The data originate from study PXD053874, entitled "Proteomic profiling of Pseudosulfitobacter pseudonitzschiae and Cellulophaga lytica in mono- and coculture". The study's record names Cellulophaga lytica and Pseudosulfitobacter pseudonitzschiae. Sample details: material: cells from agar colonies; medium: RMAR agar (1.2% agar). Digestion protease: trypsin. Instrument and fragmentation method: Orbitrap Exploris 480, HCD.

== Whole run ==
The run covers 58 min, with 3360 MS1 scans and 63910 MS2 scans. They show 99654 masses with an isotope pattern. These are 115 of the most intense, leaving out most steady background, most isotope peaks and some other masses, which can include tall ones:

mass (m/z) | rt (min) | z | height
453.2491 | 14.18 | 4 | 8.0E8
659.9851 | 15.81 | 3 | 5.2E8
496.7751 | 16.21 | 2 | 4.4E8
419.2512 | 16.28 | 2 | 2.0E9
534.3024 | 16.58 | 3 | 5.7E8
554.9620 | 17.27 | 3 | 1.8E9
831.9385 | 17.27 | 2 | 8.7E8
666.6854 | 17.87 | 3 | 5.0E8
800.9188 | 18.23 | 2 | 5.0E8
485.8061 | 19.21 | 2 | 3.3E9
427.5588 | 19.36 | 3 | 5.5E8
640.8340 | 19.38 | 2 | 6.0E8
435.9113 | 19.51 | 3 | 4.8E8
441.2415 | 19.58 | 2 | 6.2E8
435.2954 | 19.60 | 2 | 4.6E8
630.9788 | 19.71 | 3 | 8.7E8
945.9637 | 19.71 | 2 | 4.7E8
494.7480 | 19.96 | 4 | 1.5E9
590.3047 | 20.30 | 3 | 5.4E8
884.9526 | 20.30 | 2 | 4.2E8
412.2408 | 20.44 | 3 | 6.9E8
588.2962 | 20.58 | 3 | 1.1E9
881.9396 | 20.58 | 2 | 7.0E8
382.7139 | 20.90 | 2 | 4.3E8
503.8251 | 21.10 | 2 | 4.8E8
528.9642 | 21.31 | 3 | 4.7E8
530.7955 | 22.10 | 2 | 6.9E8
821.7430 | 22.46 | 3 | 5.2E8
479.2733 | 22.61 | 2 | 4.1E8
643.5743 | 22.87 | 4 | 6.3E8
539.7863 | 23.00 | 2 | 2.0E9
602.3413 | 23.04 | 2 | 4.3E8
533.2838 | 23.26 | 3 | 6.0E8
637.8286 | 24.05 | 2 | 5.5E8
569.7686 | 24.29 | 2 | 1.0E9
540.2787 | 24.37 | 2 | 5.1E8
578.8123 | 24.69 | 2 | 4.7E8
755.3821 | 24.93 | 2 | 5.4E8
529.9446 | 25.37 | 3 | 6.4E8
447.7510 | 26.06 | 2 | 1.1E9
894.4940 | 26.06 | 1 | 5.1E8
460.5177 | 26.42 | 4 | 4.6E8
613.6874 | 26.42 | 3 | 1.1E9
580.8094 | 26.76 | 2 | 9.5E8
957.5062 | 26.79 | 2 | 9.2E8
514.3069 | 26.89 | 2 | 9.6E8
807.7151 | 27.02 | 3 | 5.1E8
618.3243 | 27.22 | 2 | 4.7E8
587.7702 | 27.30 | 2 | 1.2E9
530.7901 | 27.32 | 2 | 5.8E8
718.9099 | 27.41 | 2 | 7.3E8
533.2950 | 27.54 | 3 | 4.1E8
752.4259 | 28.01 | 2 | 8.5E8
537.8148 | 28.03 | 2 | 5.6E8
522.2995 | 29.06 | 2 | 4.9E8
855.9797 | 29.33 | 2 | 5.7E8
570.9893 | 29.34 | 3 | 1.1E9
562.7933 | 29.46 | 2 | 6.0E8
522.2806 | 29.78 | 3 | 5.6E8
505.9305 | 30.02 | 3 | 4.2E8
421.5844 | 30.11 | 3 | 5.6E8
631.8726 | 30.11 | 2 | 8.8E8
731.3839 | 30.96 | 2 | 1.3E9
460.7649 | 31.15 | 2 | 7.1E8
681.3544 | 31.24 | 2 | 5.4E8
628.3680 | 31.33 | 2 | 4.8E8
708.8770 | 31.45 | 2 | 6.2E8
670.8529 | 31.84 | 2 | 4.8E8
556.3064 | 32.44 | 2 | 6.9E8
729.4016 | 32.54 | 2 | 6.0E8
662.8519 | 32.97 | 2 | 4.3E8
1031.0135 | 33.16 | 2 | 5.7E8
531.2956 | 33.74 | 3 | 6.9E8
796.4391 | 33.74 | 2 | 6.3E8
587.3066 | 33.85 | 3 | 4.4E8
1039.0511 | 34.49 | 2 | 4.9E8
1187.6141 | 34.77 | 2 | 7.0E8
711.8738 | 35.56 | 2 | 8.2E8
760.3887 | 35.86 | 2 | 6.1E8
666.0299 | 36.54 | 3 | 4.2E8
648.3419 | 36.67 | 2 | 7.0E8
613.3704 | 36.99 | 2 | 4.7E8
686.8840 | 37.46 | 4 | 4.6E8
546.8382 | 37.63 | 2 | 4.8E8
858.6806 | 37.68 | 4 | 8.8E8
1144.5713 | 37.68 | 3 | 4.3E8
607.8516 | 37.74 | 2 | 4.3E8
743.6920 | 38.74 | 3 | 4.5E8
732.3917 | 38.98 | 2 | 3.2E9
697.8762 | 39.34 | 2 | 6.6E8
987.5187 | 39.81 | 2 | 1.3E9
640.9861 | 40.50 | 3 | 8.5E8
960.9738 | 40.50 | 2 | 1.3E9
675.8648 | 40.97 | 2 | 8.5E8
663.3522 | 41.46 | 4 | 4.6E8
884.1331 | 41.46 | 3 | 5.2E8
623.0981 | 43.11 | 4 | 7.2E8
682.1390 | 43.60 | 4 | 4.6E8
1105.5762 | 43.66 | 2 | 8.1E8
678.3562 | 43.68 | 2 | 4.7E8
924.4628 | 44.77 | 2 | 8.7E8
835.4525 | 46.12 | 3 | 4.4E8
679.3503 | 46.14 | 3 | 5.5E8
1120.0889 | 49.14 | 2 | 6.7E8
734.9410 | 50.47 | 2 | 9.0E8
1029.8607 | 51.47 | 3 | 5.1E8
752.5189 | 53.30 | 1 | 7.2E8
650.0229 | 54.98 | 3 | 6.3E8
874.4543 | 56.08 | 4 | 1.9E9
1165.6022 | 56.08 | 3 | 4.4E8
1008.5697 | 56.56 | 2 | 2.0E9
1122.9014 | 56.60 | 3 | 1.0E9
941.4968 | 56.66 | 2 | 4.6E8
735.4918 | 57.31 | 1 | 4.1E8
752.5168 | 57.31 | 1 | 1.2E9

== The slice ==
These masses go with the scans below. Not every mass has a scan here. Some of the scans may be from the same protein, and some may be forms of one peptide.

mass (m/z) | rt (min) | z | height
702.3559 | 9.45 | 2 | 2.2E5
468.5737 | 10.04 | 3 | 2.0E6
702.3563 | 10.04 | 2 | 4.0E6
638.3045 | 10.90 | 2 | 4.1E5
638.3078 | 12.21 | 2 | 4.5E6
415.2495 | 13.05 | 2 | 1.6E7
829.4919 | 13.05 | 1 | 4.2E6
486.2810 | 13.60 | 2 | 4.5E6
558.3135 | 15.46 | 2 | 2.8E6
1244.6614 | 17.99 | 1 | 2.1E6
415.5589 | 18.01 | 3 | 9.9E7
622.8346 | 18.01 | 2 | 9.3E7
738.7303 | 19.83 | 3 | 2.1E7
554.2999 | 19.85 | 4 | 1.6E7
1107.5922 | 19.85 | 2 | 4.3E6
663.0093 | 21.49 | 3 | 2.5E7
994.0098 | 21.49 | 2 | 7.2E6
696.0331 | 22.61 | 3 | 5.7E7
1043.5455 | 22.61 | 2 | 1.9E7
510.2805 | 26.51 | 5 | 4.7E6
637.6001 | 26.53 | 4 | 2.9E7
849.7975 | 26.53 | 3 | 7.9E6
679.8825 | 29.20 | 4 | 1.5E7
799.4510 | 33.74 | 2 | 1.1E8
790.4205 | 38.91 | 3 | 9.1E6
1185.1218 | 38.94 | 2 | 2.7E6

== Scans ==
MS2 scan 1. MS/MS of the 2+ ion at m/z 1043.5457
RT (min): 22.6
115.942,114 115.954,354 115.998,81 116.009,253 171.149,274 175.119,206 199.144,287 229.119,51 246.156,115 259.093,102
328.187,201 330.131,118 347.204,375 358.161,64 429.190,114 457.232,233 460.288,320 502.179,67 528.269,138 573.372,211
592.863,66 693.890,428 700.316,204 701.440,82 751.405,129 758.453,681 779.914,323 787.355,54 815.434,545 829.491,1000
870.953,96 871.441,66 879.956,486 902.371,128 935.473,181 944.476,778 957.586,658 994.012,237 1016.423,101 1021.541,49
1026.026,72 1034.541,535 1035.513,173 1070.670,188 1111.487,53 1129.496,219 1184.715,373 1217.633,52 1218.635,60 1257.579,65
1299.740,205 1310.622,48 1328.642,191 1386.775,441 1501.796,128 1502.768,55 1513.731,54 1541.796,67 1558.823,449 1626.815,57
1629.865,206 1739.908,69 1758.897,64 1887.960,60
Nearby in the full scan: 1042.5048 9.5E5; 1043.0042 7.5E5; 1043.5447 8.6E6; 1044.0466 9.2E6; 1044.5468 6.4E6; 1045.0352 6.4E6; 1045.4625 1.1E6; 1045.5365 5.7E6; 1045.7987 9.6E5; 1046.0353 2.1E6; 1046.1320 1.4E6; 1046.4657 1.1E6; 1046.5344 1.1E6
Peptide candidates:
  VVEEAGDSDNLKAGQIITAR, 0.99
Fragment matches: [(171.149, "a2"), (175.119, "y1"), (199.144, "b2"), (229.119, "int. VE"), (246.156, "y2"), (259.093, "int. EE"), (328.187, "b3"), (330.131, "int. EEA"), (347.204, "y3"), (358.161, "int. VEE"), (457.232, "b4"), (460.288, "y4"), (528.269, "b5"), (573.372, "y5"), (592.863, "y11++"), (693.890, "y13++"), (700.316, "b7"), (701.440, "y6"), (751.405, "y14++"), (758.453, "y7"), (779.914, "y15++"), (787.355, "b8"), (815.434, "y16++"), (829.491, "y8"), (870.953, "y17-H2O++"), (871.441, "y17-NH3++"), (879.956, "y17++"), (902.371, "b9"), (935.473, "y18-H2O++"), (944.476, "y18++"), (957.586, "y9"), (994.012, "y19++"), (1016.423, "b10"), (1034.541, "parent-H2O++"), (1070.670, "y10"), (1111.487, "b11-H2O"), (1129.496, "b11"), (1184.715, "y11"), (1299.740, "y12"), (1310.622, "b13-H2O"), (1328.642, "b13"), (1386.775, "y13"), (1501.796, "y14"), (1513.731, "b15"), (1541.796, "y15-NH3"), (1558.823, "y15"), (1626.815, "b16"), (1629.865, "y16"), (1758.897, "y17"), (1887.960, "y18")]

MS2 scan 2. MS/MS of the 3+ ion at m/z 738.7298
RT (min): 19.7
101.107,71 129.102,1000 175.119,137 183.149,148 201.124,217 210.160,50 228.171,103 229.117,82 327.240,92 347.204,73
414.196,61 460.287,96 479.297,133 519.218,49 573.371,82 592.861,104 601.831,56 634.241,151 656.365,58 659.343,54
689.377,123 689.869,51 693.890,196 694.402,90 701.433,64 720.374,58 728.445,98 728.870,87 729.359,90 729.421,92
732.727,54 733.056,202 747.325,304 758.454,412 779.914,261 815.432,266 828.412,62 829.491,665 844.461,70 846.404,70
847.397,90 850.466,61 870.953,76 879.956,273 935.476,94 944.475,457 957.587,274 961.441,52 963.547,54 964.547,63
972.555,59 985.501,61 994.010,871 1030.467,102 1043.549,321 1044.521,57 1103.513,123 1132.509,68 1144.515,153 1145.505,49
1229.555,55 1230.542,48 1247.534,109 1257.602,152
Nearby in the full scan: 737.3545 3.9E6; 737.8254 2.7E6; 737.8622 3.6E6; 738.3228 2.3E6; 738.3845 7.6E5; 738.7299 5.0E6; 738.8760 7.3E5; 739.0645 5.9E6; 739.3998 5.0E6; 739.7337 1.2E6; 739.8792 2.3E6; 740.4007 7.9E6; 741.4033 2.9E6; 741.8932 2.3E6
Relative to scan 1, this peptide measures about 128.09 Da heavier. Shared peaks include that scan's y9, y11++, y13++, y15++, y16++, y17++, y18++ and y19++. Shifted by that mass: that scan's b2 to 327.240 (b3 here), b5 to 656.365 (b6 here), b7 to 828.412 (b8 here), b9 to 1030.467 (b10 here), b10 to 1144.515 (b11 here).
Peptide candidates:
  KVVEEAGDSDNLKAGQIITAR, 0.99
Fragment matches: [(101.107, "a1"), (175.119, "y1"), (201.124, "int. VE-CO"), (210.160, "b2-H2O"), (228.171, "b2"), (229.117, "int. VE"), (327.240, "b3"), (347.204, "y3"), (460.287, "y4"), (479.297, "y9++"), (573.371, "y5"), (592.861, "y11++"), (656.365, "b6"), (693.890, "y13++"), (701.433, "y6"), (728.870, "b14++"), (732.727, "parent-H2O+++"), (733.056, "parent-NH3+++"), (758.454, "y7"), (779.914, "y15++"), (815.432, "y16++"), (828.412, "b8"), (829.491, "y8"), (870.953, "y17-H2O++"), (879.956, "y17++"), (935.476, "y18-H2O++"), (944.475, "y18++"), (957.587, "y9"), (985.501, "y19-NH3++"), (994.010, "y19++"), (1030.467, "b10"), (1043.549, "y20++"), (1144.515, "b11"), (1257.602, "b12")]

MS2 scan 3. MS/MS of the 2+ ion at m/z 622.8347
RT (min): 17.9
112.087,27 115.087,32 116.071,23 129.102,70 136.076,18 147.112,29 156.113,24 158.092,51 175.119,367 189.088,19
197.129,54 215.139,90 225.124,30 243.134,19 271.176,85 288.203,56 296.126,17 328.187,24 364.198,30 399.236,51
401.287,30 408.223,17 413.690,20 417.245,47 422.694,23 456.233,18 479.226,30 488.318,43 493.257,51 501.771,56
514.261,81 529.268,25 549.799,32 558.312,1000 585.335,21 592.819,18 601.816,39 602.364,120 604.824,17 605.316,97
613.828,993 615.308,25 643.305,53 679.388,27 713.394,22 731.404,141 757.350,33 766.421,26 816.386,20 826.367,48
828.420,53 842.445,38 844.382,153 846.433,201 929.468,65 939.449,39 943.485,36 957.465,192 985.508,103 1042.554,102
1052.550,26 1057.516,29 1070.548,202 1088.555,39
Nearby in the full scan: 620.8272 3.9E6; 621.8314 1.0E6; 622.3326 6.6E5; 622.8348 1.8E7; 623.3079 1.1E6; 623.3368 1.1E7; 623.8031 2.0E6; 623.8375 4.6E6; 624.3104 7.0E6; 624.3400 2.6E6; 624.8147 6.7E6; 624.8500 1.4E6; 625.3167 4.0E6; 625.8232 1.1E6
Peptide candidates:
  ELRDENSILR, 0.99
Fragment matches: [(112.087, "imm(R-NH3)"), (158.092, "y1-NH3"), (175.119, "y1"), (215.139, "a2"), (225.124, "b2-H2O"), (243.134, "b2"), (271.176, "y2-NH3"), (288.203, "y2"), (399.236, "b3"), (401.287, "y3"), (413.690, "b7-H2O++"), (422.694, "b7++"), (488.318, "y4"), (493.257, "y8-NH3++"), (501.771, "y8++"), (514.261, "b4"), (549.799, "y9-NH3++"), (558.312, "y9++"), (585.335, "y5-NH3"), (602.364, "y5"), (613.828, "parent-H2O++"), (615.308, "a5"), (643.305, "b5"), (713.394, "y6-H2O"), (731.404, "y6"), (757.350, "b6"), (816.386, "a7"), (826.367, "b7-H2O"), (828.420, "y7-H2O"), (844.382, "b7"), (846.433, "y7"), (929.468, "a8"), (939.449, "b8-H2O"), (957.465, "b8"), (985.508, "y8-NH3"), (1042.554, "a9"), (1070.548, "b9")]

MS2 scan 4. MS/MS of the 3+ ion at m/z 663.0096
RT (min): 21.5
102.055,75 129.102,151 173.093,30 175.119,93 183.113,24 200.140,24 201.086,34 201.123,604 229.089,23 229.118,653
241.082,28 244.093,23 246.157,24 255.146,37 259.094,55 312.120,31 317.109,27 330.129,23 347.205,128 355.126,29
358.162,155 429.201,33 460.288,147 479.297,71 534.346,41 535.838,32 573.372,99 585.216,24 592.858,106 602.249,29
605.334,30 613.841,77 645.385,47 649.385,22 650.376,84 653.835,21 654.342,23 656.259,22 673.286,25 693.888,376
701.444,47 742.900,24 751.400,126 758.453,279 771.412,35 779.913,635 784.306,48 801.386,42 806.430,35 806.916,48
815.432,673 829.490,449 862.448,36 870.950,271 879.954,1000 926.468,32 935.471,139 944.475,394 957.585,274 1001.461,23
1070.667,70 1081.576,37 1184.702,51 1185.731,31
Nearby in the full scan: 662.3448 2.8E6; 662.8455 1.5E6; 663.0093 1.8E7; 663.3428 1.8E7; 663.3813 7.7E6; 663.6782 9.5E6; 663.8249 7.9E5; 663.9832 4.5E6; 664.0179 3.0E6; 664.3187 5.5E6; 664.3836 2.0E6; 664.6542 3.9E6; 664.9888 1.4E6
Compared with scan 1, the neutral mass is about 99.07 Da lighter. Recurring here: scan 1's y11, y11++, y13++, y14++, y15++, y16++, y17++ and y18++. Moved by the same mass: scan 1's b3 to 229.118 (b2 here), b4 to 358.162 (b3 here), b5 to 429.201 (b4 here).
Peptide candidates:
  VEEAGDSDNLKAGQIITAR, 0.99
Fragment matches: [(102.055, "imm(E)"), (173.093, "int. TA"), (175.119, "y1"), (200.140, "int. KA"), (201.086, "int. EA"), (201.123, "a2"), (229.118, "b2"), (241.082, "int. EE-H2O"), (244.093, "int. AGD"), (246.157, "y2"), (259.094, "int. EE"), (312.120, "int. EEA-H2O"), (317.109, "int. SDN"), (330.129, "int. EEA"), (347.205, "y3"), (358.162, "b3"), (429.201, "b4"), (460.288, "y4"), (479.297, "y9++"), (535.838, "y10++"), (573.372, "y5"), (592.858, "y11++"), (650.376, "y12++"), (693.888, "y13++"), (751.400, "y14++"), (758.453, "y7"), (779.913, "y15++"), (806.430, "y16-H2O++"), (806.916, "y16-NH3++"), (815.432, "y16++"), (829.490, "y8"), (870.950, "y17-H2O++"), (879.954, "y17++"), (935.471, "y18-H2O++"), (944.475, "y18++"), (957.585, "y9"), (1070.667, "y10"), (1184.702, "y11")]

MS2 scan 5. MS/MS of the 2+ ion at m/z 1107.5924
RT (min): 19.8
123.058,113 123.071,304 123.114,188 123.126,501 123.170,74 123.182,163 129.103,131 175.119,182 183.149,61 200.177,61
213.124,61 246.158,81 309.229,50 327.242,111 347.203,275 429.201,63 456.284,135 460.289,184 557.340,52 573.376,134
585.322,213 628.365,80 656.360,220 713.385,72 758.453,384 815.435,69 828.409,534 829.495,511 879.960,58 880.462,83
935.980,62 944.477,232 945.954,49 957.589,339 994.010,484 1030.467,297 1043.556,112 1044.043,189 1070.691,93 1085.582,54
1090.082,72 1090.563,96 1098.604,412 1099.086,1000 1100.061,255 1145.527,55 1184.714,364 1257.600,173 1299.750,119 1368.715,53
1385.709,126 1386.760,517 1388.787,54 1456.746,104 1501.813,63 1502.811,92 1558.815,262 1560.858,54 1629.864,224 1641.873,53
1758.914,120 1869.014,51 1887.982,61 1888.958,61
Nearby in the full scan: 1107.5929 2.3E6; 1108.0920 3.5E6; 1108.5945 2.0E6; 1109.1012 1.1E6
Same neutral mass as scan 2, at another charge and at about the same time. The peaks in common include that scan's y7, y8, y9, y16++, y17++, y18++, y19++ and y20++.
Peptide candidates:
  KVVEEAGDSDNLKAGQIITAR, 0.99
Fragment matches: [(175.119, "y1"), (200.177, "a2"), (246.158, "y2"), (309.229, "b3-H2O"), (327.242, "b3"), (347.203, "y3"), (429.201, "int. VEEA"), (456.284, "b4"), (460.289, "y4"), (573.376, "y5"), (585.322, "b5"), (628.365, "a6"), (656.360, "b6"), (713.385, "b7"), (758.453, "y7"), (815.435, "y16++"), (828.409, "b8"), (829.495, "y8"), (879.960, "y17++"), (880.462, "y17++ iso1"), (944.477, "y18++"), (957.589, "y9"), (994.010, "y19++"), (1030.467, "b10"), (1043.556, "y20++"), (1098.604, "parent-H2O++"), (1099.086, "parent-NH3++"), (1184.714, "y11"), (1257.600, "b12"), (1299.750, "y12"), (1385.709, "b13"), (1386.760, "y13"), (1456.746, "b14"), (1501.813, "y14"), (1502.811, "y14 iso1"), (1558.815, "y15"), (1629.864, "y16"), (1758.914, "y17")]

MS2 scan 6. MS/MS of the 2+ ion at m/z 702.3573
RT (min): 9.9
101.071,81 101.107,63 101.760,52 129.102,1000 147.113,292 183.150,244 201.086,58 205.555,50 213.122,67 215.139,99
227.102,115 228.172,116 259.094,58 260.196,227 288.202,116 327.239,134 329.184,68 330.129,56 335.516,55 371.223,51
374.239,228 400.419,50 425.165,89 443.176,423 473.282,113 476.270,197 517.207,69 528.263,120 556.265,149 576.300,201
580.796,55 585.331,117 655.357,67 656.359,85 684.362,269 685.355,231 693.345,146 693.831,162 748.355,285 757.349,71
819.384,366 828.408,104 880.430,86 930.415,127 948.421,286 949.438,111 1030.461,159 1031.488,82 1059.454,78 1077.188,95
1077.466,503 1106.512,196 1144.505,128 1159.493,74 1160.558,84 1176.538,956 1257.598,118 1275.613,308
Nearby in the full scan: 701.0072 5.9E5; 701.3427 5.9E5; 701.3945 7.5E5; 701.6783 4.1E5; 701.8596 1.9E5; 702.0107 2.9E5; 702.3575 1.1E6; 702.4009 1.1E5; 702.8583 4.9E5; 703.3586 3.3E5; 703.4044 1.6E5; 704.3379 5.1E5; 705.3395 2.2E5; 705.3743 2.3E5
Compared with scan 2, this peptide measures about 810.47 Da lighter. Recurring here: that scan's b2, b3, b6, b8, b10, b11 and b12.
Peptide candidates:
  KVVEEAGDSDNLK, 0.99
Fragment matches: [(101.107, "a1"), (129.102, "y1-H2O"), (147.113, "y1"), (201.086, "int. EA"), (228.172, "b2"), (259.094, "int. EE"), (260.196, "y2"), (327.239, "b3"), (330.129, "int. EEA"), (374.239, "y3"), (576.300, "y5"), (585.331, "b5"), (656.359, "b6"), (693.345, "parent-H2O++"), (693.831, "parent-NH3++"), (748.355, "y7"), (819.384, "y8"), (828.408, "b8"), (930.415, "y9-H2O"), (948.421, "y9"), (1030.461, "b10"), (1059.454, "y10-H2O"), (1077.466, "y10"), (1144.505, "b11"), (1159.493, "y11-NH3"), (1176.538, "y11"), (1257.598, "b12"), (1275.613, "y12")]

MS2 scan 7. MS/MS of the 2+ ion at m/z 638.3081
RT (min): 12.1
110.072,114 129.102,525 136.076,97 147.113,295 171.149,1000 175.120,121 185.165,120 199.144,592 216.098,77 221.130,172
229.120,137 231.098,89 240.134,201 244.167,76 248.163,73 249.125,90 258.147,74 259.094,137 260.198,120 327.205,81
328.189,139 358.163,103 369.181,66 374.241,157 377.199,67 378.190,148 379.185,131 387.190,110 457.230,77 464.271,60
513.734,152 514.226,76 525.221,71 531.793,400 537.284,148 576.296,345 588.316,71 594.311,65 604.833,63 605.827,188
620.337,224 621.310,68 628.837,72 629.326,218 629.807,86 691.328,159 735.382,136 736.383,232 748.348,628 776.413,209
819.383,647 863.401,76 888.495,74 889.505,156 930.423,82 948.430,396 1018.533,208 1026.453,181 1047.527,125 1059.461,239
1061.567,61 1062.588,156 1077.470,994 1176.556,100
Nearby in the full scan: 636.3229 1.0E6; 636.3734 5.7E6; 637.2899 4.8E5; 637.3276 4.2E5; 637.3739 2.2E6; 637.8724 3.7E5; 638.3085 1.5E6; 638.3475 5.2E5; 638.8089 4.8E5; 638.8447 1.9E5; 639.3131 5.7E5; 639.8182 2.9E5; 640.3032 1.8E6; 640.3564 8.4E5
Against scan 6, this peptide measures about 128.10 Da lighter. Recurring here: that scan's y1, y2, y3, y5, y7, y8, y9 and y10. Shifted by that mass: that scan's b3 to 199.144 (b2 here), b5 to 457.230 (b4 here).
Peptide candidates:
  VVEEAGDSDNLK, 0.99
Fragment matches: [(129.102, "y1-H2O"), (147.113, "y1"), (171.149, "a2"), (199.144, "b2"), (229.120, "int. VE"), (231.098, "int. EE-CO"), (259.094, "int. EE"), (260.198, "y2"), (328.189, "b3"), (358.163, "int. VEE"), (374.241, "y3"), (457.230, "b4"), (576.296, "y5"), (691.328, "y6"), (748.348, "y7"), (819.383, "y8"), (930.423, "y9-H2O"), (948.430, "y9"), (1059.461, "y10-H2O"), (1077.470, "y10")]

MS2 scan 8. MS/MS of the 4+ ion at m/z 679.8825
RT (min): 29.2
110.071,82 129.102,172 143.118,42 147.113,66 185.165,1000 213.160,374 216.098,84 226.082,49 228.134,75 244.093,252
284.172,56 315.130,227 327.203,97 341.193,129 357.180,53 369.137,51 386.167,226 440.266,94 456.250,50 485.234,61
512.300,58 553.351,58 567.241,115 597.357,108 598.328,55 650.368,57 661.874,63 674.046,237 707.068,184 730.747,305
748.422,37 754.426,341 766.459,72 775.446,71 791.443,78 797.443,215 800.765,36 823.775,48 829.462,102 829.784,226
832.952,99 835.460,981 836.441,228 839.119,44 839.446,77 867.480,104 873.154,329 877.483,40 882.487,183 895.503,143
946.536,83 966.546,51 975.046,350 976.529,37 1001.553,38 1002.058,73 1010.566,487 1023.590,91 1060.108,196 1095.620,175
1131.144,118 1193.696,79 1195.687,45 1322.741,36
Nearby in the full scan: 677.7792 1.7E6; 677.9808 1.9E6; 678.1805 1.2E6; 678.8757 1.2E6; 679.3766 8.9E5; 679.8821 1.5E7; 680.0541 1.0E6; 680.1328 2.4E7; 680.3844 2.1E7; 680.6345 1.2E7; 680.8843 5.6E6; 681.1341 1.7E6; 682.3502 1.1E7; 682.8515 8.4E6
Peptide candidates:
  VLNEAAVAGKVDNLEGLKENVIVGHK, 0.99
Fragment matches: [(110.071, "imm(H)"), (129.102, "y1-H2O"), (147.113, "y1"), (185.165, "a2"), (213.160, "b2"), (216.098, "int. NE-CO"), (226.082, "int. NE-H2O"), (228.134, "int. LN"), (244.093, "int. NE"), (284.172, "y2"), (315.130, "int. NEA"), (327.203, "b3"), (341.193, "y3"), (357.180, "int. LNE"), (386.167, "int. NEAA"), (440.266, "y4"), (456.250, "b4"), (512.300, "y9++"), (553.351, "y5"), (597.357, "y11++"), (598.328, "b6"), (650.368, "y18+++"), (661.874, "y12++"), (674.046, "y19+++"), (707.068, "y20+++"), (730.747, "y21+++"), (754.426, "y22+++"), (766.459, "y7"), (775.446, "y14++"), (797.443, "y23+++"), (832.952, "y15++"), (835.460, "y24+++"), (873.154, "y25+++"), (877.483, "y8-H2O"), (882.487, "y16++"), (895.503, "y8"), (946.536, "y17++"), (966.546, "y18-NH3++"), (975.046, "y18++"), (1001.553, "y19-H2O++"), (1002.058, "y19-NH3++"), (1010.566, "y19++"), (1023.590, "y9"), (1060.108, "y20++"), (1095.620, "y21++"), (1131.144, "y22++"), (1193.696, "y11"), (1322.741, "y12")]

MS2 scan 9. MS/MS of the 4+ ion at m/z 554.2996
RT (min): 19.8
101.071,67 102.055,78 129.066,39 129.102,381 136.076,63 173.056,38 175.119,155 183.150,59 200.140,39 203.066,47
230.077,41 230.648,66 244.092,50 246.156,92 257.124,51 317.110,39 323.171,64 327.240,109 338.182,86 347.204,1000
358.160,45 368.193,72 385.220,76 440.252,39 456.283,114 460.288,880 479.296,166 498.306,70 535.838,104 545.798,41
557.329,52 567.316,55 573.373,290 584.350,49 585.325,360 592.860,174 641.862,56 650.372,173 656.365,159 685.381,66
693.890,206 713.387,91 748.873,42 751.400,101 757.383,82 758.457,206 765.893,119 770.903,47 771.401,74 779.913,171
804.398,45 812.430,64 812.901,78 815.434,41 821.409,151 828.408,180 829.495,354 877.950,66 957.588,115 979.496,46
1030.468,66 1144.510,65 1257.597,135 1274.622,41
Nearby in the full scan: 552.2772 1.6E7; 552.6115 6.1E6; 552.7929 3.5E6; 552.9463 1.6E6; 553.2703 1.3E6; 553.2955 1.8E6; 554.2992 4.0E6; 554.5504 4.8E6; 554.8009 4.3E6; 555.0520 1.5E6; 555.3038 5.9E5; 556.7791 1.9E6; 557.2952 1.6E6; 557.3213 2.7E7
Same neutral mass as scan 5, in a different charge state and at about the same time. Recurring here: that scan's y2, y3, y4, y5, y7, y8, y9 and y16++.
Peptide candidates:
  KVVEEAGDSDNLKAGQIITAR, 0.99
Fragment matches: [(101.071, "imm(Q)"), (102.055, "imm(E)"), (129.066, "int. AG"), (173.056, "int. GD"), (175.119, "y1"), (200.140, "int. KA"), (203.066, "int. DS"), (230.077, "int. DN"), (230.648, "y4++"), (244.092, "int. AGD"), (246.156, "y2"), (257.124, "int. AGQ"), (317.110, "int. SDN"), (327.240, "b3"), (347.204, "y3"), (358.160, "int. VEE"), (385.220, "int. KAGQ"), (456.283, "b4"), (460.288, "y4"), (479.296, "y9++"), (535.838, "y10++"), (557.329, "a5"), (567.316, "b5-H2O"), (573.373, "y5"), (584.350, "y11-NH3++"), (585.325, "b5"), (592.860, "y11++"), (641.862, "y12-NH3++"), (650.372, "y12++"), (656.365, "b6"), (685.381, "y13-NH3++"), (693.890, "y13++"), (713.387, "b7"), (748.873, "b15-NH3++"), (751.400, "y14++"), (757.383, "b15++"), (758.457, "y7"), (770.903, "y15-H2O++"), (771.401, "y15-NH3++"), (779.913, "y15++"), (812.901, "b16-NH3++"), (815.434, "y16++"), (821.409, "b16++"), (828.408, "b8"), (829.495, "y8"), (877.950, "b17++"), (957.588, "y9"), (1030.468, "b10"), (1144.510, "b11"), (1257.597, "b12")]

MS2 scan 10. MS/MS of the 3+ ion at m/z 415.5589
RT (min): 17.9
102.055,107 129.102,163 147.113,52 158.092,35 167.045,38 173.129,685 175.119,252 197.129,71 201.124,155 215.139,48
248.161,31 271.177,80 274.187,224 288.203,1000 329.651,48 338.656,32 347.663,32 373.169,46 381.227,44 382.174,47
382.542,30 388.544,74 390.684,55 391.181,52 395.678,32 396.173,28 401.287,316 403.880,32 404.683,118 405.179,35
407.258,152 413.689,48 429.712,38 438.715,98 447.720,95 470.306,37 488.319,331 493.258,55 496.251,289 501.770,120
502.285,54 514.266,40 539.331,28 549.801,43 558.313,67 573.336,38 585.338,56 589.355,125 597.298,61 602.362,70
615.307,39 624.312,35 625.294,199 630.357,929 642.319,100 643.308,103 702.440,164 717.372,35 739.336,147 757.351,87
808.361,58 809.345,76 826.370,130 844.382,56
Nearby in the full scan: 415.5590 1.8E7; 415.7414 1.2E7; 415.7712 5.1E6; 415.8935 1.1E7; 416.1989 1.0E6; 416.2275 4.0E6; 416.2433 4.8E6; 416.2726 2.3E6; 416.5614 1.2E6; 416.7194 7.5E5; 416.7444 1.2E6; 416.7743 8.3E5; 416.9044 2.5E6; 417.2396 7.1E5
The same neutral mass as scan 3, at another charge and at about the same time. Recurring here: that scan's b7, y1, y2, y3, y4, y5, y8++ and y9++.
Peptide candidates:
  ELRDENSILR, 0.99
Fragment matches: [(102.055, "a1"), (158.092, "y1-NH3"), (173.129, "int. SI-CO"), (175.119, "y1"), (201.124, "int. SI"), (215.139, "a2"), (271.177, "y2-NH3"), (288.203, "y2"), (381.227, "b3-H2O"), (401.287, "y3"), (413.689, "b7-H2O++"), (470.306, "y4-H2O"), (488.319, "y4"), (493.258, "y8-NH3++"), (496.251, "b4-H2O"), (501.770, "y8++"), (514.266, "b4"), (549.801, "y9-NH3++"), (558.313, "y9++"), (585.338, "y5-NH3"), (602.362, "y5"), (615.307, "a5"), (625.294, "b5-H2O"), (643.308, "b5"), (739.336, "b6-H2O"), (757.351, "b6"), (826.370, "b7-H2O"), (844.382, "b7")]

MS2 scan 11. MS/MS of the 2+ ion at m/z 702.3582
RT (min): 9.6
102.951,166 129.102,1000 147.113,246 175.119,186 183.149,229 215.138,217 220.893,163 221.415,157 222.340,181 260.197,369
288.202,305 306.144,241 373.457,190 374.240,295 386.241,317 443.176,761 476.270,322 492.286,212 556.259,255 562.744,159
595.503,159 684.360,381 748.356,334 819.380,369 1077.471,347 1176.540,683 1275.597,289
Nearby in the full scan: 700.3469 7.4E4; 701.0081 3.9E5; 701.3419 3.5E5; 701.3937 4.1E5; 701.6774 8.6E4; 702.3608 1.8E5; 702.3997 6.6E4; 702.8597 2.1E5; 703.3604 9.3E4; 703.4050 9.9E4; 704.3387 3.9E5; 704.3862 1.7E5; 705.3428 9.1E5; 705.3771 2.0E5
The same precursor as scan 6 and at about the same time. Shared peaks include scan 6's y1, y2, y3, y8, y10, y11 and y12.
Peptide candidates:
  KVVEEAGDSDNLK, 0.99
Fragment matches: [(129.102, "y1-H2O"), (147.113, "y1"), (260.197, "y2"), (374.240, "y3"), (819.380, "y8"), (1077.471, "y10"), (1176.540, "y11"), (1275.597, "y12")]

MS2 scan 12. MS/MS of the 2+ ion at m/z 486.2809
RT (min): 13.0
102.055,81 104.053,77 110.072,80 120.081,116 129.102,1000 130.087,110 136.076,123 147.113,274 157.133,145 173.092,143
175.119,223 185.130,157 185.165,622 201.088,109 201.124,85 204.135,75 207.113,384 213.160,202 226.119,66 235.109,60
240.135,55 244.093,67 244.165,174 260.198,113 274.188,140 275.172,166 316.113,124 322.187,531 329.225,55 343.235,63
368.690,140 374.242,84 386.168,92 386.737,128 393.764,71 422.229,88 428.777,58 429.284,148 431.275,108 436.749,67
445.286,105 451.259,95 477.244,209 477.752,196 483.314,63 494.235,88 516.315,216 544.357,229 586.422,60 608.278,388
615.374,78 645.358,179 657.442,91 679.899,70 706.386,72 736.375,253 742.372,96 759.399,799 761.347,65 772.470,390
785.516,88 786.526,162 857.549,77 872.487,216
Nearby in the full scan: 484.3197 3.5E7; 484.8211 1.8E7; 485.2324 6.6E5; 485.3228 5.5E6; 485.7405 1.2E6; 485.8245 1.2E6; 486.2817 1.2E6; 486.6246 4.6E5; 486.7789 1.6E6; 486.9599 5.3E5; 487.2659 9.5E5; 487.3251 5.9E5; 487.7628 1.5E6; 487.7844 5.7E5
Peptide candidates:
  VLNEAAVAGK, 0.99
Fragment matches: [(102.055, "imm(E)"), (129.102, "y1-H2O"), (130.087, "y1-NH3"), (147.113, "y1"), (185.165, "a2"), (204.135, "y2"), (213.160, "b2"), (275.172, "y3"), (374.242, "y4"), (386.168, "int. NEAA"), (436.749, "y9++"), (516.315, "y6"), (645.358, "y7"), (742.372, "y8-NH3"), (759.399, "y8"), (872.487, "y9")]

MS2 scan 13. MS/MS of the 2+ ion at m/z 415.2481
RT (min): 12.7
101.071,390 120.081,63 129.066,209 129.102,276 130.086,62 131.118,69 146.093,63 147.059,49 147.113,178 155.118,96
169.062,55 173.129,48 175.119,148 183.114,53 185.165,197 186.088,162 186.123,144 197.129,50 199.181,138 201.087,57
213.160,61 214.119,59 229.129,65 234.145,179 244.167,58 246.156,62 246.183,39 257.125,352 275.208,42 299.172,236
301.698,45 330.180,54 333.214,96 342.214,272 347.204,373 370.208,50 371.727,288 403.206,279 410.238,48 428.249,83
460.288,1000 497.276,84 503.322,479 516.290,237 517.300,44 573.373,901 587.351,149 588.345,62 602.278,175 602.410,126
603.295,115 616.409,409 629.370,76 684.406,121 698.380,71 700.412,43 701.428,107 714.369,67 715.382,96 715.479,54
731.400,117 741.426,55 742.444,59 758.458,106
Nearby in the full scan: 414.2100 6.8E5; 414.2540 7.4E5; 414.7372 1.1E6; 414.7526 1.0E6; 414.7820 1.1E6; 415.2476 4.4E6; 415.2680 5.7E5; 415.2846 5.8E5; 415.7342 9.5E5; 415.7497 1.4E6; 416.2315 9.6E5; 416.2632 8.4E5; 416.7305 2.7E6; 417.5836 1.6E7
Compared with scan 4, the neutral mass is about 1157.53 Da lighter. Recurring here: scan 4's y1, y2, y3, y4, y5 and y7.
Peptide candidates:
  AGQIITAR, 0.99
Fragment matches: [(101.071, "a2"), (129.066, "b2"), (175.119, "y1"), (186.088, "int. GQ"), (229.129, "a3"), (246.156, "y2"), (257.125, "b3"), (299.172, "int. GQI"), (330.180, "y3-NH3"), (342.214, "y6-H2O++"), (347.204, "y3"), (370.208, "b4"), (460.288, "y4"), (573.373, "y5"), (684.406, "y6-NH3"), (701.428, "y6"), (741.426, "y7-NH3"), (758.458, "y7")]

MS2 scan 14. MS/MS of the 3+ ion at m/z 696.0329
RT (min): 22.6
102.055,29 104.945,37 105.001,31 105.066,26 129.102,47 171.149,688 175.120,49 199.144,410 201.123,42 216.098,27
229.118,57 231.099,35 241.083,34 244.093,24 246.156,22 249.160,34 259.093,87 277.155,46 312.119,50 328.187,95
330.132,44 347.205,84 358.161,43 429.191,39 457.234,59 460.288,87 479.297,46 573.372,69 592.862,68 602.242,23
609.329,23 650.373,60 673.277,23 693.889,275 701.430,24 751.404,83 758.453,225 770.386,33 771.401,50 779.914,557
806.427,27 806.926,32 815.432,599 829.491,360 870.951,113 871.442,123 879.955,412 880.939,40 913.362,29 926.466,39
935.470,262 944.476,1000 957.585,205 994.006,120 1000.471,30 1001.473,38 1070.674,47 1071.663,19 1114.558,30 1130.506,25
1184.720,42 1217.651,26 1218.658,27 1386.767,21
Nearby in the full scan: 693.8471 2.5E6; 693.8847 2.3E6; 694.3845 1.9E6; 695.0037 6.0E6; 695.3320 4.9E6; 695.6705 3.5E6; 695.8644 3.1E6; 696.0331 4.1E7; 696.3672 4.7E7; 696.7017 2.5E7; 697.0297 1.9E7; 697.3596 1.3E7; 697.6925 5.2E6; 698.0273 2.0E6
Same neutral mass as scan 1, at another charge and at about the same time. Recurring here: that scan's y13, y13++, y14++, y15++, y16++, y17++, y18++ and y19++.
Peptide candidates:
  VVEEAGDSDNLKAGQIITAR, 0.99
Fragment matches: [(102.055, "imm(E)"), (171.149, "a2"), (175.120, "y1"), (199.144, "b2"), (201.123, "int. VE-CO"), (229.118, "int. VE"), (231.099, "int. EE-CO"), (241.083, "int. EE-H2O"), (244.093, "int. AGD"), (246.156, "y2"), (259.093, "int. EE"), (312.119, "int. EEA-H2O"), (328.187, "b3"), (330.132, "int. EEA"), (347.205, "y3"), (358.161, "int. VEE"), (457.234, "b4"), (460.288, "y4"), (479.297, "y9++"), (573.372, "y5"), (592.862, "y11++"), (650.373, "y12++"), (693.889, "y13++"), (701.430, "y6"), (751.404, "y14++"), (758.453, "y7"), (771.401, "y15-NH3++"), (779.914, "y15++"), (806.427, "y16-H2O++"), (806.926, "y16-NH3++"), (815.432, "y16++"), (829.491, "y8"), (870.951, "y17-H2O++"), (871.442, "y17-NH3++"), (879.955, "y17++"), (935.470, "y18-H2O++"), (944.476, "y18++"), (957.585, "y9"), (994.006, "y19++"), (1070.674, "y10"), (1184.720, "y11"), (1386.767, "y13")]

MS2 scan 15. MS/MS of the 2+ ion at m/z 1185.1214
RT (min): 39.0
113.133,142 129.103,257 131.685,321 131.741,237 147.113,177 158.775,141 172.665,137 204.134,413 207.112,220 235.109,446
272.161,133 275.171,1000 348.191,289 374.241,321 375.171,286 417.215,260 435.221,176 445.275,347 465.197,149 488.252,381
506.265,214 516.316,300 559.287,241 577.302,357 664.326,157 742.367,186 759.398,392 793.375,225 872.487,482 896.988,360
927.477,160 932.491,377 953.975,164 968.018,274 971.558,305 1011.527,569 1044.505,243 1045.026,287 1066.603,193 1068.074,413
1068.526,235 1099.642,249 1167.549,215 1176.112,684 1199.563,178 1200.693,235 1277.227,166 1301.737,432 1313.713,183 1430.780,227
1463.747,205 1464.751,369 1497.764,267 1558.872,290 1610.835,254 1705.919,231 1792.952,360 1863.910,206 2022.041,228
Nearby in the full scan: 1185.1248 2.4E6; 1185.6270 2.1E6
Against scan 12, the neutral mass is about 1397.68 Da heavier. The peaks in common include scan 12's y1, y2, y3, y4, y6, y8 and y9. Moved by the same mass: that scan's b2 to 1610.835 (b15 here).
Peptide candidates:
  SFISAASFQETTKVLNEAAVAGK, 0.99
Fragment matches: [(129.103, "y1-H2O"), (147.113, "y1"), (204.134, "y2"), (207.112, "a2"), (235.109, "b2"), (272.161, "int. ISA"), (275.171, "y3"), (348.191, "b3"), (374.241, "y4"), (417.215, "b4-H2O"), (435.221, "b4"), (445.275, "y5"), (488.252, "b5-H2O"), (506.265, "b5"), (516.316, "y6"), (559.287, "b6-H2O"), (577.302, "b6"), (664.326, "b7"), (742.367, "y8-NH3"), (759.398, "y8"), (793.375, "b8-H2O"), (872.487, "y9"), (896.988, "y17++"), (927.477, "b17++"), (932.491, "y18++"), (953.975, "b18-H2O++"), (968.018, "y19++"), (971.558, "y10"), (1011.527, "y20++"), (1068.074, "y21++"), (1099.642, "y11"), (1176.112, "parent-H2O++"), (1200.693, "y12"), (1301.737, "y13"), (1430.780, "y14"), (1497.764, "b14"), (1558.872, "y15"), (1610.835, "b15"), (1705.919, "y16"), (1792.952, "y17"), (2022.041, "y20")]

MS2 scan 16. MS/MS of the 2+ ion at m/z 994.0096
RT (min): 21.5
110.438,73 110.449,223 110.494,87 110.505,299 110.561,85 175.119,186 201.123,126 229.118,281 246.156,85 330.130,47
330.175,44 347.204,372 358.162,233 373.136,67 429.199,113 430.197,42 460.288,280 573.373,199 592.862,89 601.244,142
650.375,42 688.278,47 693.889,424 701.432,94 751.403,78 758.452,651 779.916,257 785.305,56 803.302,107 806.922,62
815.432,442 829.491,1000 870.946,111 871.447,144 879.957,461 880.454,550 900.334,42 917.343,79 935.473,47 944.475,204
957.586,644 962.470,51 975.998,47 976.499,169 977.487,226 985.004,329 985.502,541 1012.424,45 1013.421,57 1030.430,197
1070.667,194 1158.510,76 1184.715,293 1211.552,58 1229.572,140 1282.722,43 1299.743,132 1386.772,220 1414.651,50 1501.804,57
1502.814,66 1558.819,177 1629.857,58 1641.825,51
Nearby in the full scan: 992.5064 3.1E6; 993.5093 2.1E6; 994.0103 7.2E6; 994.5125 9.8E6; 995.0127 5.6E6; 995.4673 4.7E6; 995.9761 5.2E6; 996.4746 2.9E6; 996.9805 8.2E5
The same neutral mass as scan 4, at another charge and at about the same time. Recurring here: scan 4's y11++, y12++, y13++, y14++, y15++, y16++, y17++ and y18++.
Peptide candidates:
  VEEAGDSDNLKAGQIITAR, 0.99
Fragment matches: [(175.119, "y1"), (201.123, "a2"), (229.118, "b2"), (246.156, "y2"), (330.130, "int. EEA"), (330.175, "y3-NH3"), (347.204, "y3"), (358.162, "b3"), (373.136, "int. EAGD"), (429.199, "b4"), (430.197, "int. SDNL"), (460.288, "y4"), (573.373, "y5"), (592.862, "y11++"), (601.244, "b6"), (650.375, "y12++"), (688.278, "b7"), (693.889, "y13++"), (701.432, "y6"), (751.403, "y14++"), (758.452, "y7"), (779.916, "y15++"), (785.305, "b8-H2O"), (803.302, "b8"), (806.922, "y16-NH3++"), (815.432, "y16++"), (829.491, "y8"), (870.946, "y17-H2O++"), (871.447, "y17-H2O++ iso1"), (879.957, "y17++"), (880.454, "y17++ iso1"), (917.343, "b9"), (935.473, "y18-H2O++"), (944.475, "y18++"), (957.586, "y9"), (985.004, "parent-H2O++"), (985.502, "parent-NH3++"), (1012.424, "b10-H2O"), (1013.421, "b10-H2O iso1"), (1030.430, "b10"), (1070.667, "y10"), (1184.715, "y11"), (1211.552, "b12-H2O"), (1229.572, "b12"), (1282.722, "y12-NH3"), (1299.743, "y12"), (1386.772, "y13"), (1414.651, "b14"), (1501.804, "y14"), (1502.814, "y14 iso1"), (1558.819, "y15"), (1629.857, "y16")]

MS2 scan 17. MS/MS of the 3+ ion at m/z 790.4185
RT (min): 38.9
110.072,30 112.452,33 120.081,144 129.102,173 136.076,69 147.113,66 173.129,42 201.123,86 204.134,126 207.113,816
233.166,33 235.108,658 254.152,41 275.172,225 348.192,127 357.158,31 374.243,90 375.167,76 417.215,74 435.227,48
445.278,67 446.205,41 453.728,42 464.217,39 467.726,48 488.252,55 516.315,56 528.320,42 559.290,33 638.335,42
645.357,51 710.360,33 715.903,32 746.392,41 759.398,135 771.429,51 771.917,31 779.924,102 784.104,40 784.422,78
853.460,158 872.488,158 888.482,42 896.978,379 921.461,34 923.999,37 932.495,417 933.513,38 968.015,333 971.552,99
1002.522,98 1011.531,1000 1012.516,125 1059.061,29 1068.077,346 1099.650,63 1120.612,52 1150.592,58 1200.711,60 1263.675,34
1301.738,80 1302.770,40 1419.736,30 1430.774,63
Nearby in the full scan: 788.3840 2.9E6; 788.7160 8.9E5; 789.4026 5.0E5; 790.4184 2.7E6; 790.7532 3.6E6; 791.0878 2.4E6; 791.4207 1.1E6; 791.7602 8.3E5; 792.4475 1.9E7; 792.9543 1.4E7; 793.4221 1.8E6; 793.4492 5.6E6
Same neutral mass as scan 15, in a different charge state and at about the same time. Shared peaks include that scan's y10, y11, y13, y17++, y18++, y19++, y20++ and y21++.
Peptide candidates:
  SFISAASFQETTKVLNEAAVAGK, 0.99
Fragment matches: [(120.081, "imm(F)"), (129.102, "y1-H2O"), (147.113, "y1"), (173.129, "int. IS-CO"), (201.123, "int. IS"), (204.134, "y2"), (207.113, "a2"), (235.108, "b2"), (275.172, "y3"), (348.192, "b3"), (374.243, "y4"), (417.215, "b4-H2O"), (435.227, "b4"), (445.278, "y5"), (488.252, "b5-H2O"), (516.315, "y6"), (559.290, "b6-H2O"), (645.357, "y7"), (715.903, "y14++"), (759.398, "y8"), (779.924, "y15++"), (784.422, "parent-H2O+++"), (853.460, "y16++"), (872.488, "y9"), (896.978, "y17++"), (932.495, "y18++"), (968.015, "y19++"), (971.552, "y10"), (1002.522, "y20-H2O++"), (1011.531, "y20++"), (1059.061, "y21-H2O++"), (1068.077, "y21++"), (1099.650, "y11"), (1301.738, "y13")]

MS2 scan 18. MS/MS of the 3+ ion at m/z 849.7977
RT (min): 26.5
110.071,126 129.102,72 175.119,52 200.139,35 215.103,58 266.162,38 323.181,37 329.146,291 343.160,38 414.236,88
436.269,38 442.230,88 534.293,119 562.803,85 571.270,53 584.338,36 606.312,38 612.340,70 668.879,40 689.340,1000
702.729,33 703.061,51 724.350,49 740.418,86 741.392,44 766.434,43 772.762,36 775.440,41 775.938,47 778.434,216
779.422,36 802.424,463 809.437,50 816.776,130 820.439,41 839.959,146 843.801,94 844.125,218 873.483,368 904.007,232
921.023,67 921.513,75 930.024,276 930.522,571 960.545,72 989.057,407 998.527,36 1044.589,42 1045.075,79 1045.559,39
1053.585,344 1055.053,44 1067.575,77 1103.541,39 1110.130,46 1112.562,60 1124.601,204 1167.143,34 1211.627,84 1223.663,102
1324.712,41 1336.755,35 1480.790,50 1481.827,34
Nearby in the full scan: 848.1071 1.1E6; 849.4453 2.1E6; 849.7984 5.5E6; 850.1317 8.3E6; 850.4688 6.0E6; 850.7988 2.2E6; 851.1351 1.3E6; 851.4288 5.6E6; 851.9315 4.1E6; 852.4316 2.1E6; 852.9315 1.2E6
Peptide candidates:
  VDNLEGLKENVIVGHKIPAGTGMR, 0.99
Fragment matches: [(110.071, "imm(H)"), (175.119, "y1"), (215.103, "b2"), (266.162, "int. HK"), (323.181, "int. GHK"), (329.146, "b3"), (343.160, "int. DNL"), (414.236, "a4"), (436.269, "int. GHKI"), (442.230, "b4"), (534.293, "y10++"), (562.803, "y11++"), (571.270, "b5"), (606.312, "b11++"), (612.340, "y12++"), (668.879, "y13++"), (689.340, "y7"), (724.350, "b7-NH3"), (740.418, "y21+++"), (766.434, "y15-H2O++"), (775.440, "y15++"), (775.938, "y15++ iso1"), (778.434, "y22+++"), (802.424, "y8"), (809.437, "b15++"), (816.776, "y23+++"), (839.959, "y16++"), (843.801, "parent-H2O+++"), (844.125, "parent-NH3+++"), (873.483, "b16++"), (904.007, "y17++"), (921.023, "b17-H2O++"), (921.513, "b17-NH3++"), (930.024, "b17++"), (930.522, "y9"), (960.545, "y18++"), (989.057, "y19++"), (998.527, "b9"), (1045.075, "y20-NH3++"), (1053.585, "y20++"), (1067.575, "y10"), (1110.130, "y21++"), (1112.562, "b10"), (1124.601, "y11"), (1167.143, "y22++"), (1211.627, "b11"), (1223.663, "y12"), (1324.712, "b12"), (1336.755, "y13"), (1480.790, "b14")]

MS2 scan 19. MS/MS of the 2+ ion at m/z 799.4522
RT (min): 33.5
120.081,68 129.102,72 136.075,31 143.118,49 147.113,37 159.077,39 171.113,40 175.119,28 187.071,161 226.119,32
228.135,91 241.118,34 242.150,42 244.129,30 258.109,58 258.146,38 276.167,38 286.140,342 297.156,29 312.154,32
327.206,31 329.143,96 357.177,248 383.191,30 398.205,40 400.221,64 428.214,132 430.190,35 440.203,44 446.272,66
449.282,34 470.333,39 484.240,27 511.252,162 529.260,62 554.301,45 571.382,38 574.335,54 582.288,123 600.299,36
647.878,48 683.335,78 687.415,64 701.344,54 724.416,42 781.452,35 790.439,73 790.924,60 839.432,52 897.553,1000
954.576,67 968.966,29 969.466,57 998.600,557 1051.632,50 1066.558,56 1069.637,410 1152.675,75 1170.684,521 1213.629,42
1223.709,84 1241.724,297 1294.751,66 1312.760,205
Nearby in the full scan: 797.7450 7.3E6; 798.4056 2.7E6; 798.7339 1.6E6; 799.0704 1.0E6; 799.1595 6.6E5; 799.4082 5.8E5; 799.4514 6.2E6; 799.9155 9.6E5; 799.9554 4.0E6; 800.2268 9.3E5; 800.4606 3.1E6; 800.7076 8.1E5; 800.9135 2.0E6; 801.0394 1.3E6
Peptide candidates:
  DAVAATATPILQGITR, 0.99
Fragment matches: [(143.118, "int. AV-CO"), (159.077, "a2"), (171.113, "int. AV"), (175.119, "y1"), (187.071, "b2"), (226.119, "int. AAT-H2O"), (242.150, "int. LQ"), (244.129, "int. AAT"), (258.146, "a3"), (276.167, "y2"), (286.140, "b3"), (357.177, "b4"), (400.221, "a5"), (428.214, "b5"), (446.272, "y4"), (449.282, "y8++"), (511.252, "b6-H2O"), (529.260, "b6"), (574.335, "y5"), (582.288, "b7-H2O"), (600.299, "b7"), (647.878, "y13-H2O++"), (683.335, "b8-H2O"), (687.415, "y6"), (701.344, "b8"), (790.439, "parent-H2O++"), (897.553, "y8"), (998.600, "y9"), (1051.632, "y10-H2O"), (1069.637, "y10"), (1152.675, "y11-H2O"), (1170.684, "y11"), (1223.709, "y12-H2O"), (1241.724, "y12"), (1294.751, "y13-H2O"), (1312.760, "y13")]

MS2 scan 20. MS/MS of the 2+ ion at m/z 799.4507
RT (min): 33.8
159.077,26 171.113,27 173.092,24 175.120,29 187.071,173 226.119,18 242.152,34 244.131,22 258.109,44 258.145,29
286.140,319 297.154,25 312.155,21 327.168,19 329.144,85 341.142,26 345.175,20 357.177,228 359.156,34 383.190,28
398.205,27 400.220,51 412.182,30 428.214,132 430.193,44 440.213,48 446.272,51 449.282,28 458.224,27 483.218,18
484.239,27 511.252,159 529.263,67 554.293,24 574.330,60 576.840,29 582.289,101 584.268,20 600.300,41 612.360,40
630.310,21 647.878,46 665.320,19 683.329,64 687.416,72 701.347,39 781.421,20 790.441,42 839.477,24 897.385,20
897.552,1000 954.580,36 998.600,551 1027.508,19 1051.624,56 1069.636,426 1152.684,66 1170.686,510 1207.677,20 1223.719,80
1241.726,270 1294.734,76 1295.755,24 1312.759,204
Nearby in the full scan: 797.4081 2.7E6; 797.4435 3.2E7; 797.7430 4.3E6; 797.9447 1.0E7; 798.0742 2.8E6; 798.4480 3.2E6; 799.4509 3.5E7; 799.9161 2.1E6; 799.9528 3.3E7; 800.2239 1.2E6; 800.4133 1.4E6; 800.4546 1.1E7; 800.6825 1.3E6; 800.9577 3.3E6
Same precursor as scan 19 and at about the same time. Shared peaks include that scan's y6, y8, y8++, y9, y10, y11, y12 and y13.
Peptide candidates:
  DAVAATATPILQGITR, 0.99
Fragment matches: [(159.077, "a2"), (171.113, "int. AV"), (173.092, "int. AT"), (175.120, "y1"), (187.071, "b2"), (226.119, "int. AAT-H2O"), (242.152, "int. LQ"), (244.131, "int. AAT"), (258.145, "a3"), (286.140, "b3"), (345.175, "int. ATAT"), (357.177, "b4"), (400.220, "a5"), (428.214, "b5"), (446.272, "y4"), (449.282, "y8++"), (511.252, "b6-H2O"), (529.263, "b6"), (574.330, "y5"), (576.840, "y11-H2O++"), (582.289, "b7-H2O"), (600.300, "b7"), (612.360, "y12-H2O++"), (647.878, "y13-H2O++"), (687.416, "y6"), (701.347, "b8"), (790.441, "parent-H2O++"), (897.552, "y8"), (998.600, "y9"), (1051.624, "y10-H2O"), (1069.636, "y10"), (1152.684, "y11-H2O"), (1170.686, "y11"), (1223.719, "y12-H2O"), (1241.726, "y12"), (1312.759, "y13")]

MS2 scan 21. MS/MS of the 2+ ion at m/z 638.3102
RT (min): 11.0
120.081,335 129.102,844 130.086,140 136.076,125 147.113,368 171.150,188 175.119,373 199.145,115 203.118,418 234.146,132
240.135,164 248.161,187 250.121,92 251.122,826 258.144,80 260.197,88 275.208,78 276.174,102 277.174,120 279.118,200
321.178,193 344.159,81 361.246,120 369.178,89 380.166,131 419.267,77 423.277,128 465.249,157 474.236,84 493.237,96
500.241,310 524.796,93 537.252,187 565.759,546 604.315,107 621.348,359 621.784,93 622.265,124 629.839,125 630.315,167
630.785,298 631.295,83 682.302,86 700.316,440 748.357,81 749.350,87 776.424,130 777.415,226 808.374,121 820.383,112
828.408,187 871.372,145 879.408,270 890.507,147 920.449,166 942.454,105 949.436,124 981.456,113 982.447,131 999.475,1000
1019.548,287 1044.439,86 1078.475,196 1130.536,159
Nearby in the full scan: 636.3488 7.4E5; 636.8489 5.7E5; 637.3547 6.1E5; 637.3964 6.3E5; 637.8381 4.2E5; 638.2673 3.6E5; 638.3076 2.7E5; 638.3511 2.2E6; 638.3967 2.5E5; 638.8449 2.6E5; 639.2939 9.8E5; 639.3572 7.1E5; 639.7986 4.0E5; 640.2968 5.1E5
Same precursor as scan 7. Shared peaks include that scan's b2, y1, y2 and y7.
Peptide candidates:
  VVEEAGDSDNLK, 0.90
Fragment matches: [(129.102, "y1-H2O"), (130.086, "y1-NH3"), (147.113, "y1"), (171.150, "a2"), (199.145, "b2"), (260.197, "y2"), (682.302, "b7-H2O"), (700.316, "b7"), (748.357, "y7")]
Probably co-isolated: FMGNKYSESSK, 2+, precursor 639.30. Ions: y2 234.146, b2 279.118, y3 321.178, y5 537.252, y7 828.408, y8 942.454, y9 999.475

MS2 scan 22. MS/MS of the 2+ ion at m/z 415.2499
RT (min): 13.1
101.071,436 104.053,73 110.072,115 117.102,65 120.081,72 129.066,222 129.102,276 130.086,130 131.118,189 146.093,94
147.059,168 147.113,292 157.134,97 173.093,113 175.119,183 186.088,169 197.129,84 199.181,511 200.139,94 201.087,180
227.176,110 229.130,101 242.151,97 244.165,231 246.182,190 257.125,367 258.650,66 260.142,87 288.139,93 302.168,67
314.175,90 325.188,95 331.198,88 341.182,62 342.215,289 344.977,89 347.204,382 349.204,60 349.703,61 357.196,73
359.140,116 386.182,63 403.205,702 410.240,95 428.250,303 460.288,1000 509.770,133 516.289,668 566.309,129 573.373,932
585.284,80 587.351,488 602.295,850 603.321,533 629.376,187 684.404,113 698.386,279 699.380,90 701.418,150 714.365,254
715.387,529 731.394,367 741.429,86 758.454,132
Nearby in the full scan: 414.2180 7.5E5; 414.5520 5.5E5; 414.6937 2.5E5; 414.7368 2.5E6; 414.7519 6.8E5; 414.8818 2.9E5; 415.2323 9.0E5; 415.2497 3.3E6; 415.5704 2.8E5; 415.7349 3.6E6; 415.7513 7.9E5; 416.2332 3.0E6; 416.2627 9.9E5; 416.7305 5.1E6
Same precursor as scan 13 and at about the same time. Recurring here: that scan's b2, b3, y1, y3, y4, y5 and y7.
Peptide candidates:
  AGQIITAR, 0.99
Fragment matches: [(101.071, "a2"), (129.066, "b2"), (175.119, "y1"), (229.130, "a3"), (257.125, "b3"), (342.215, "y6-H2O++"), (347.204, "y3"), (460.288, "y4"), (573.373, "y5"), (684.404, "y6-NH3"), (741.429, "y7-NH3"), (758.454, "y7")]

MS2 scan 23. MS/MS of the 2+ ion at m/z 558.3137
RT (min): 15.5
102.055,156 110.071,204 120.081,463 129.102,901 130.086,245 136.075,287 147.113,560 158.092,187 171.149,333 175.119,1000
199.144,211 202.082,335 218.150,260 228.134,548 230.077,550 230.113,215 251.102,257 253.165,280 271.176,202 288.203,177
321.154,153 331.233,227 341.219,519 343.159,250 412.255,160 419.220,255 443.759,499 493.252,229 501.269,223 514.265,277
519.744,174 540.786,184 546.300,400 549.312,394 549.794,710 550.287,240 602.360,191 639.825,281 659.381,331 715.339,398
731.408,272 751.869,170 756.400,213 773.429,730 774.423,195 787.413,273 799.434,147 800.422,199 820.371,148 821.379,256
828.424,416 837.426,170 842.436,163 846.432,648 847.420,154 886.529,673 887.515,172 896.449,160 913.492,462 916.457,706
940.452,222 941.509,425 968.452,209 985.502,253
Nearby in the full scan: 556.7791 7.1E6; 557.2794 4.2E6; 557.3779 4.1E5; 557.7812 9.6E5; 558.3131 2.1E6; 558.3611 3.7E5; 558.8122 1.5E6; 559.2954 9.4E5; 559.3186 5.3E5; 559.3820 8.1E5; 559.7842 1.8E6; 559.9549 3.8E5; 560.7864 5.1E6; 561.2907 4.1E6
Against scan 3, the neutral mass is about 129.04 Da lighter. The peaks in common include that scan's y1, y2, y5, y6 and y7. Shifted by that mass: that scan's b5 to 514.265 (b4 here), b7 to 715.339 (b6 here), b8 to 828.424 (b7 here), b9 to 941.509 (b8 here).
Peptide candidates:
  LRDENSILR, 0.99
Fragment matches: [(102.055, "imm(E)"), (158.092, "y1-NH3"), (175.119, "y1"), (253.165, "b2-NH3"), (271.176, "y2-NH3"), (288.203, "y2"), (493.252, "y8-NH3++"), (514.265, "b4"), (549.312, "parent-H2O++"), (549.794, "parent-NH3++"), (602.360, "y5"), (715.339, "b6"), (731.408, "y6"), (828.424, "b7"), (846.432, "y7"), (941.509, "b8"), (985.502, "y8-NH3")]

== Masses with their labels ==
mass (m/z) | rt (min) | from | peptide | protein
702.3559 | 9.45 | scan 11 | KVVEEAGDSDNLK | rpoC
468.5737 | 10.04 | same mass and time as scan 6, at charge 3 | KVVEEAGDSDNLK | rpoC
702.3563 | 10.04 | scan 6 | KVVEEAGDSDNLK | rpoC
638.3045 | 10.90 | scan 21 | VVEEAGDSDNLK | rpoC
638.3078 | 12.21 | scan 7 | VVEEAGDSDNLK | rpoC
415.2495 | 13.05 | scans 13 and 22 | AGQIITAR | rpoC
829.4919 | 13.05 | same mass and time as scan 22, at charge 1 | AGQIITAR | rpoC
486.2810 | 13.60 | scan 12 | VLNEAAVAGK | rpoC
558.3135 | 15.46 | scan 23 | LRDENSILR | rpoC
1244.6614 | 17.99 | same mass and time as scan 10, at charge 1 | ELRDENSILR | rpoC
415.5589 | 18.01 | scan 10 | ELRDENSILR | rpoC
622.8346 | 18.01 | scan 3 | ELRDENSILR | rpoC
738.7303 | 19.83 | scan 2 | KVVEEAGDSDNLKAGQIITAR | rpoC
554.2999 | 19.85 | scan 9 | KVVEEAGDSDNLKAGQIITAR | rpoC
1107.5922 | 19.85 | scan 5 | KVVEEAGDSDNLKAGQIITAR | rpoC
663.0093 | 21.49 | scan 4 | VEEAGDSDNLKAGQIITAR | rpoC
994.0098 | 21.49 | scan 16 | VEEAGDSDNLKAGQIITAR | rpoC
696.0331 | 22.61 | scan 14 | VVEEAGDSDNLKAGQIITAR | rpoC
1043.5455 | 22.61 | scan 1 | VVEEAGDSDNLKAGQIITAR | rpoC
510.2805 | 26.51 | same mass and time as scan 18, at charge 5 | VDNLEGLKENVIVGHKIPAGTGMR | rpoC
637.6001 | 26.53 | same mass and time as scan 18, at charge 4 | VDNLEGLKENVIVGHKIPAGTGMR | rpoC
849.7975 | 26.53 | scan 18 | VDNLEGLKENVIVGHKIPAGTGMR | rpoC
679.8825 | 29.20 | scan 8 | VLNEAAVAGKVDNLEGLKENVIVGHK | rpoC
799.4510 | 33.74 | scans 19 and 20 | DAVAATATPILQGITR | rpoC
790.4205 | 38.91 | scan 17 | SFISAASFQETTKVLNEAAVAGK | rpoC
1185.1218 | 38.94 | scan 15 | SFISAASFQETTKVLNEAAVAGK | rpoC

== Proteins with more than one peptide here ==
- Scans 1, 2, 3, 4, 5, 6, 7, 8, 9, 10, 11, 12, 13, 14, 15, 16, 17, 18, 19, 20, 21, 22 and 23: 13 peptides of DNA-directed RNA polymerase subunit beta' (rpoC, F0RA29). These scans cover residues 1298-1328, 1339-1354 and 1361-1407 of its 1432 residues.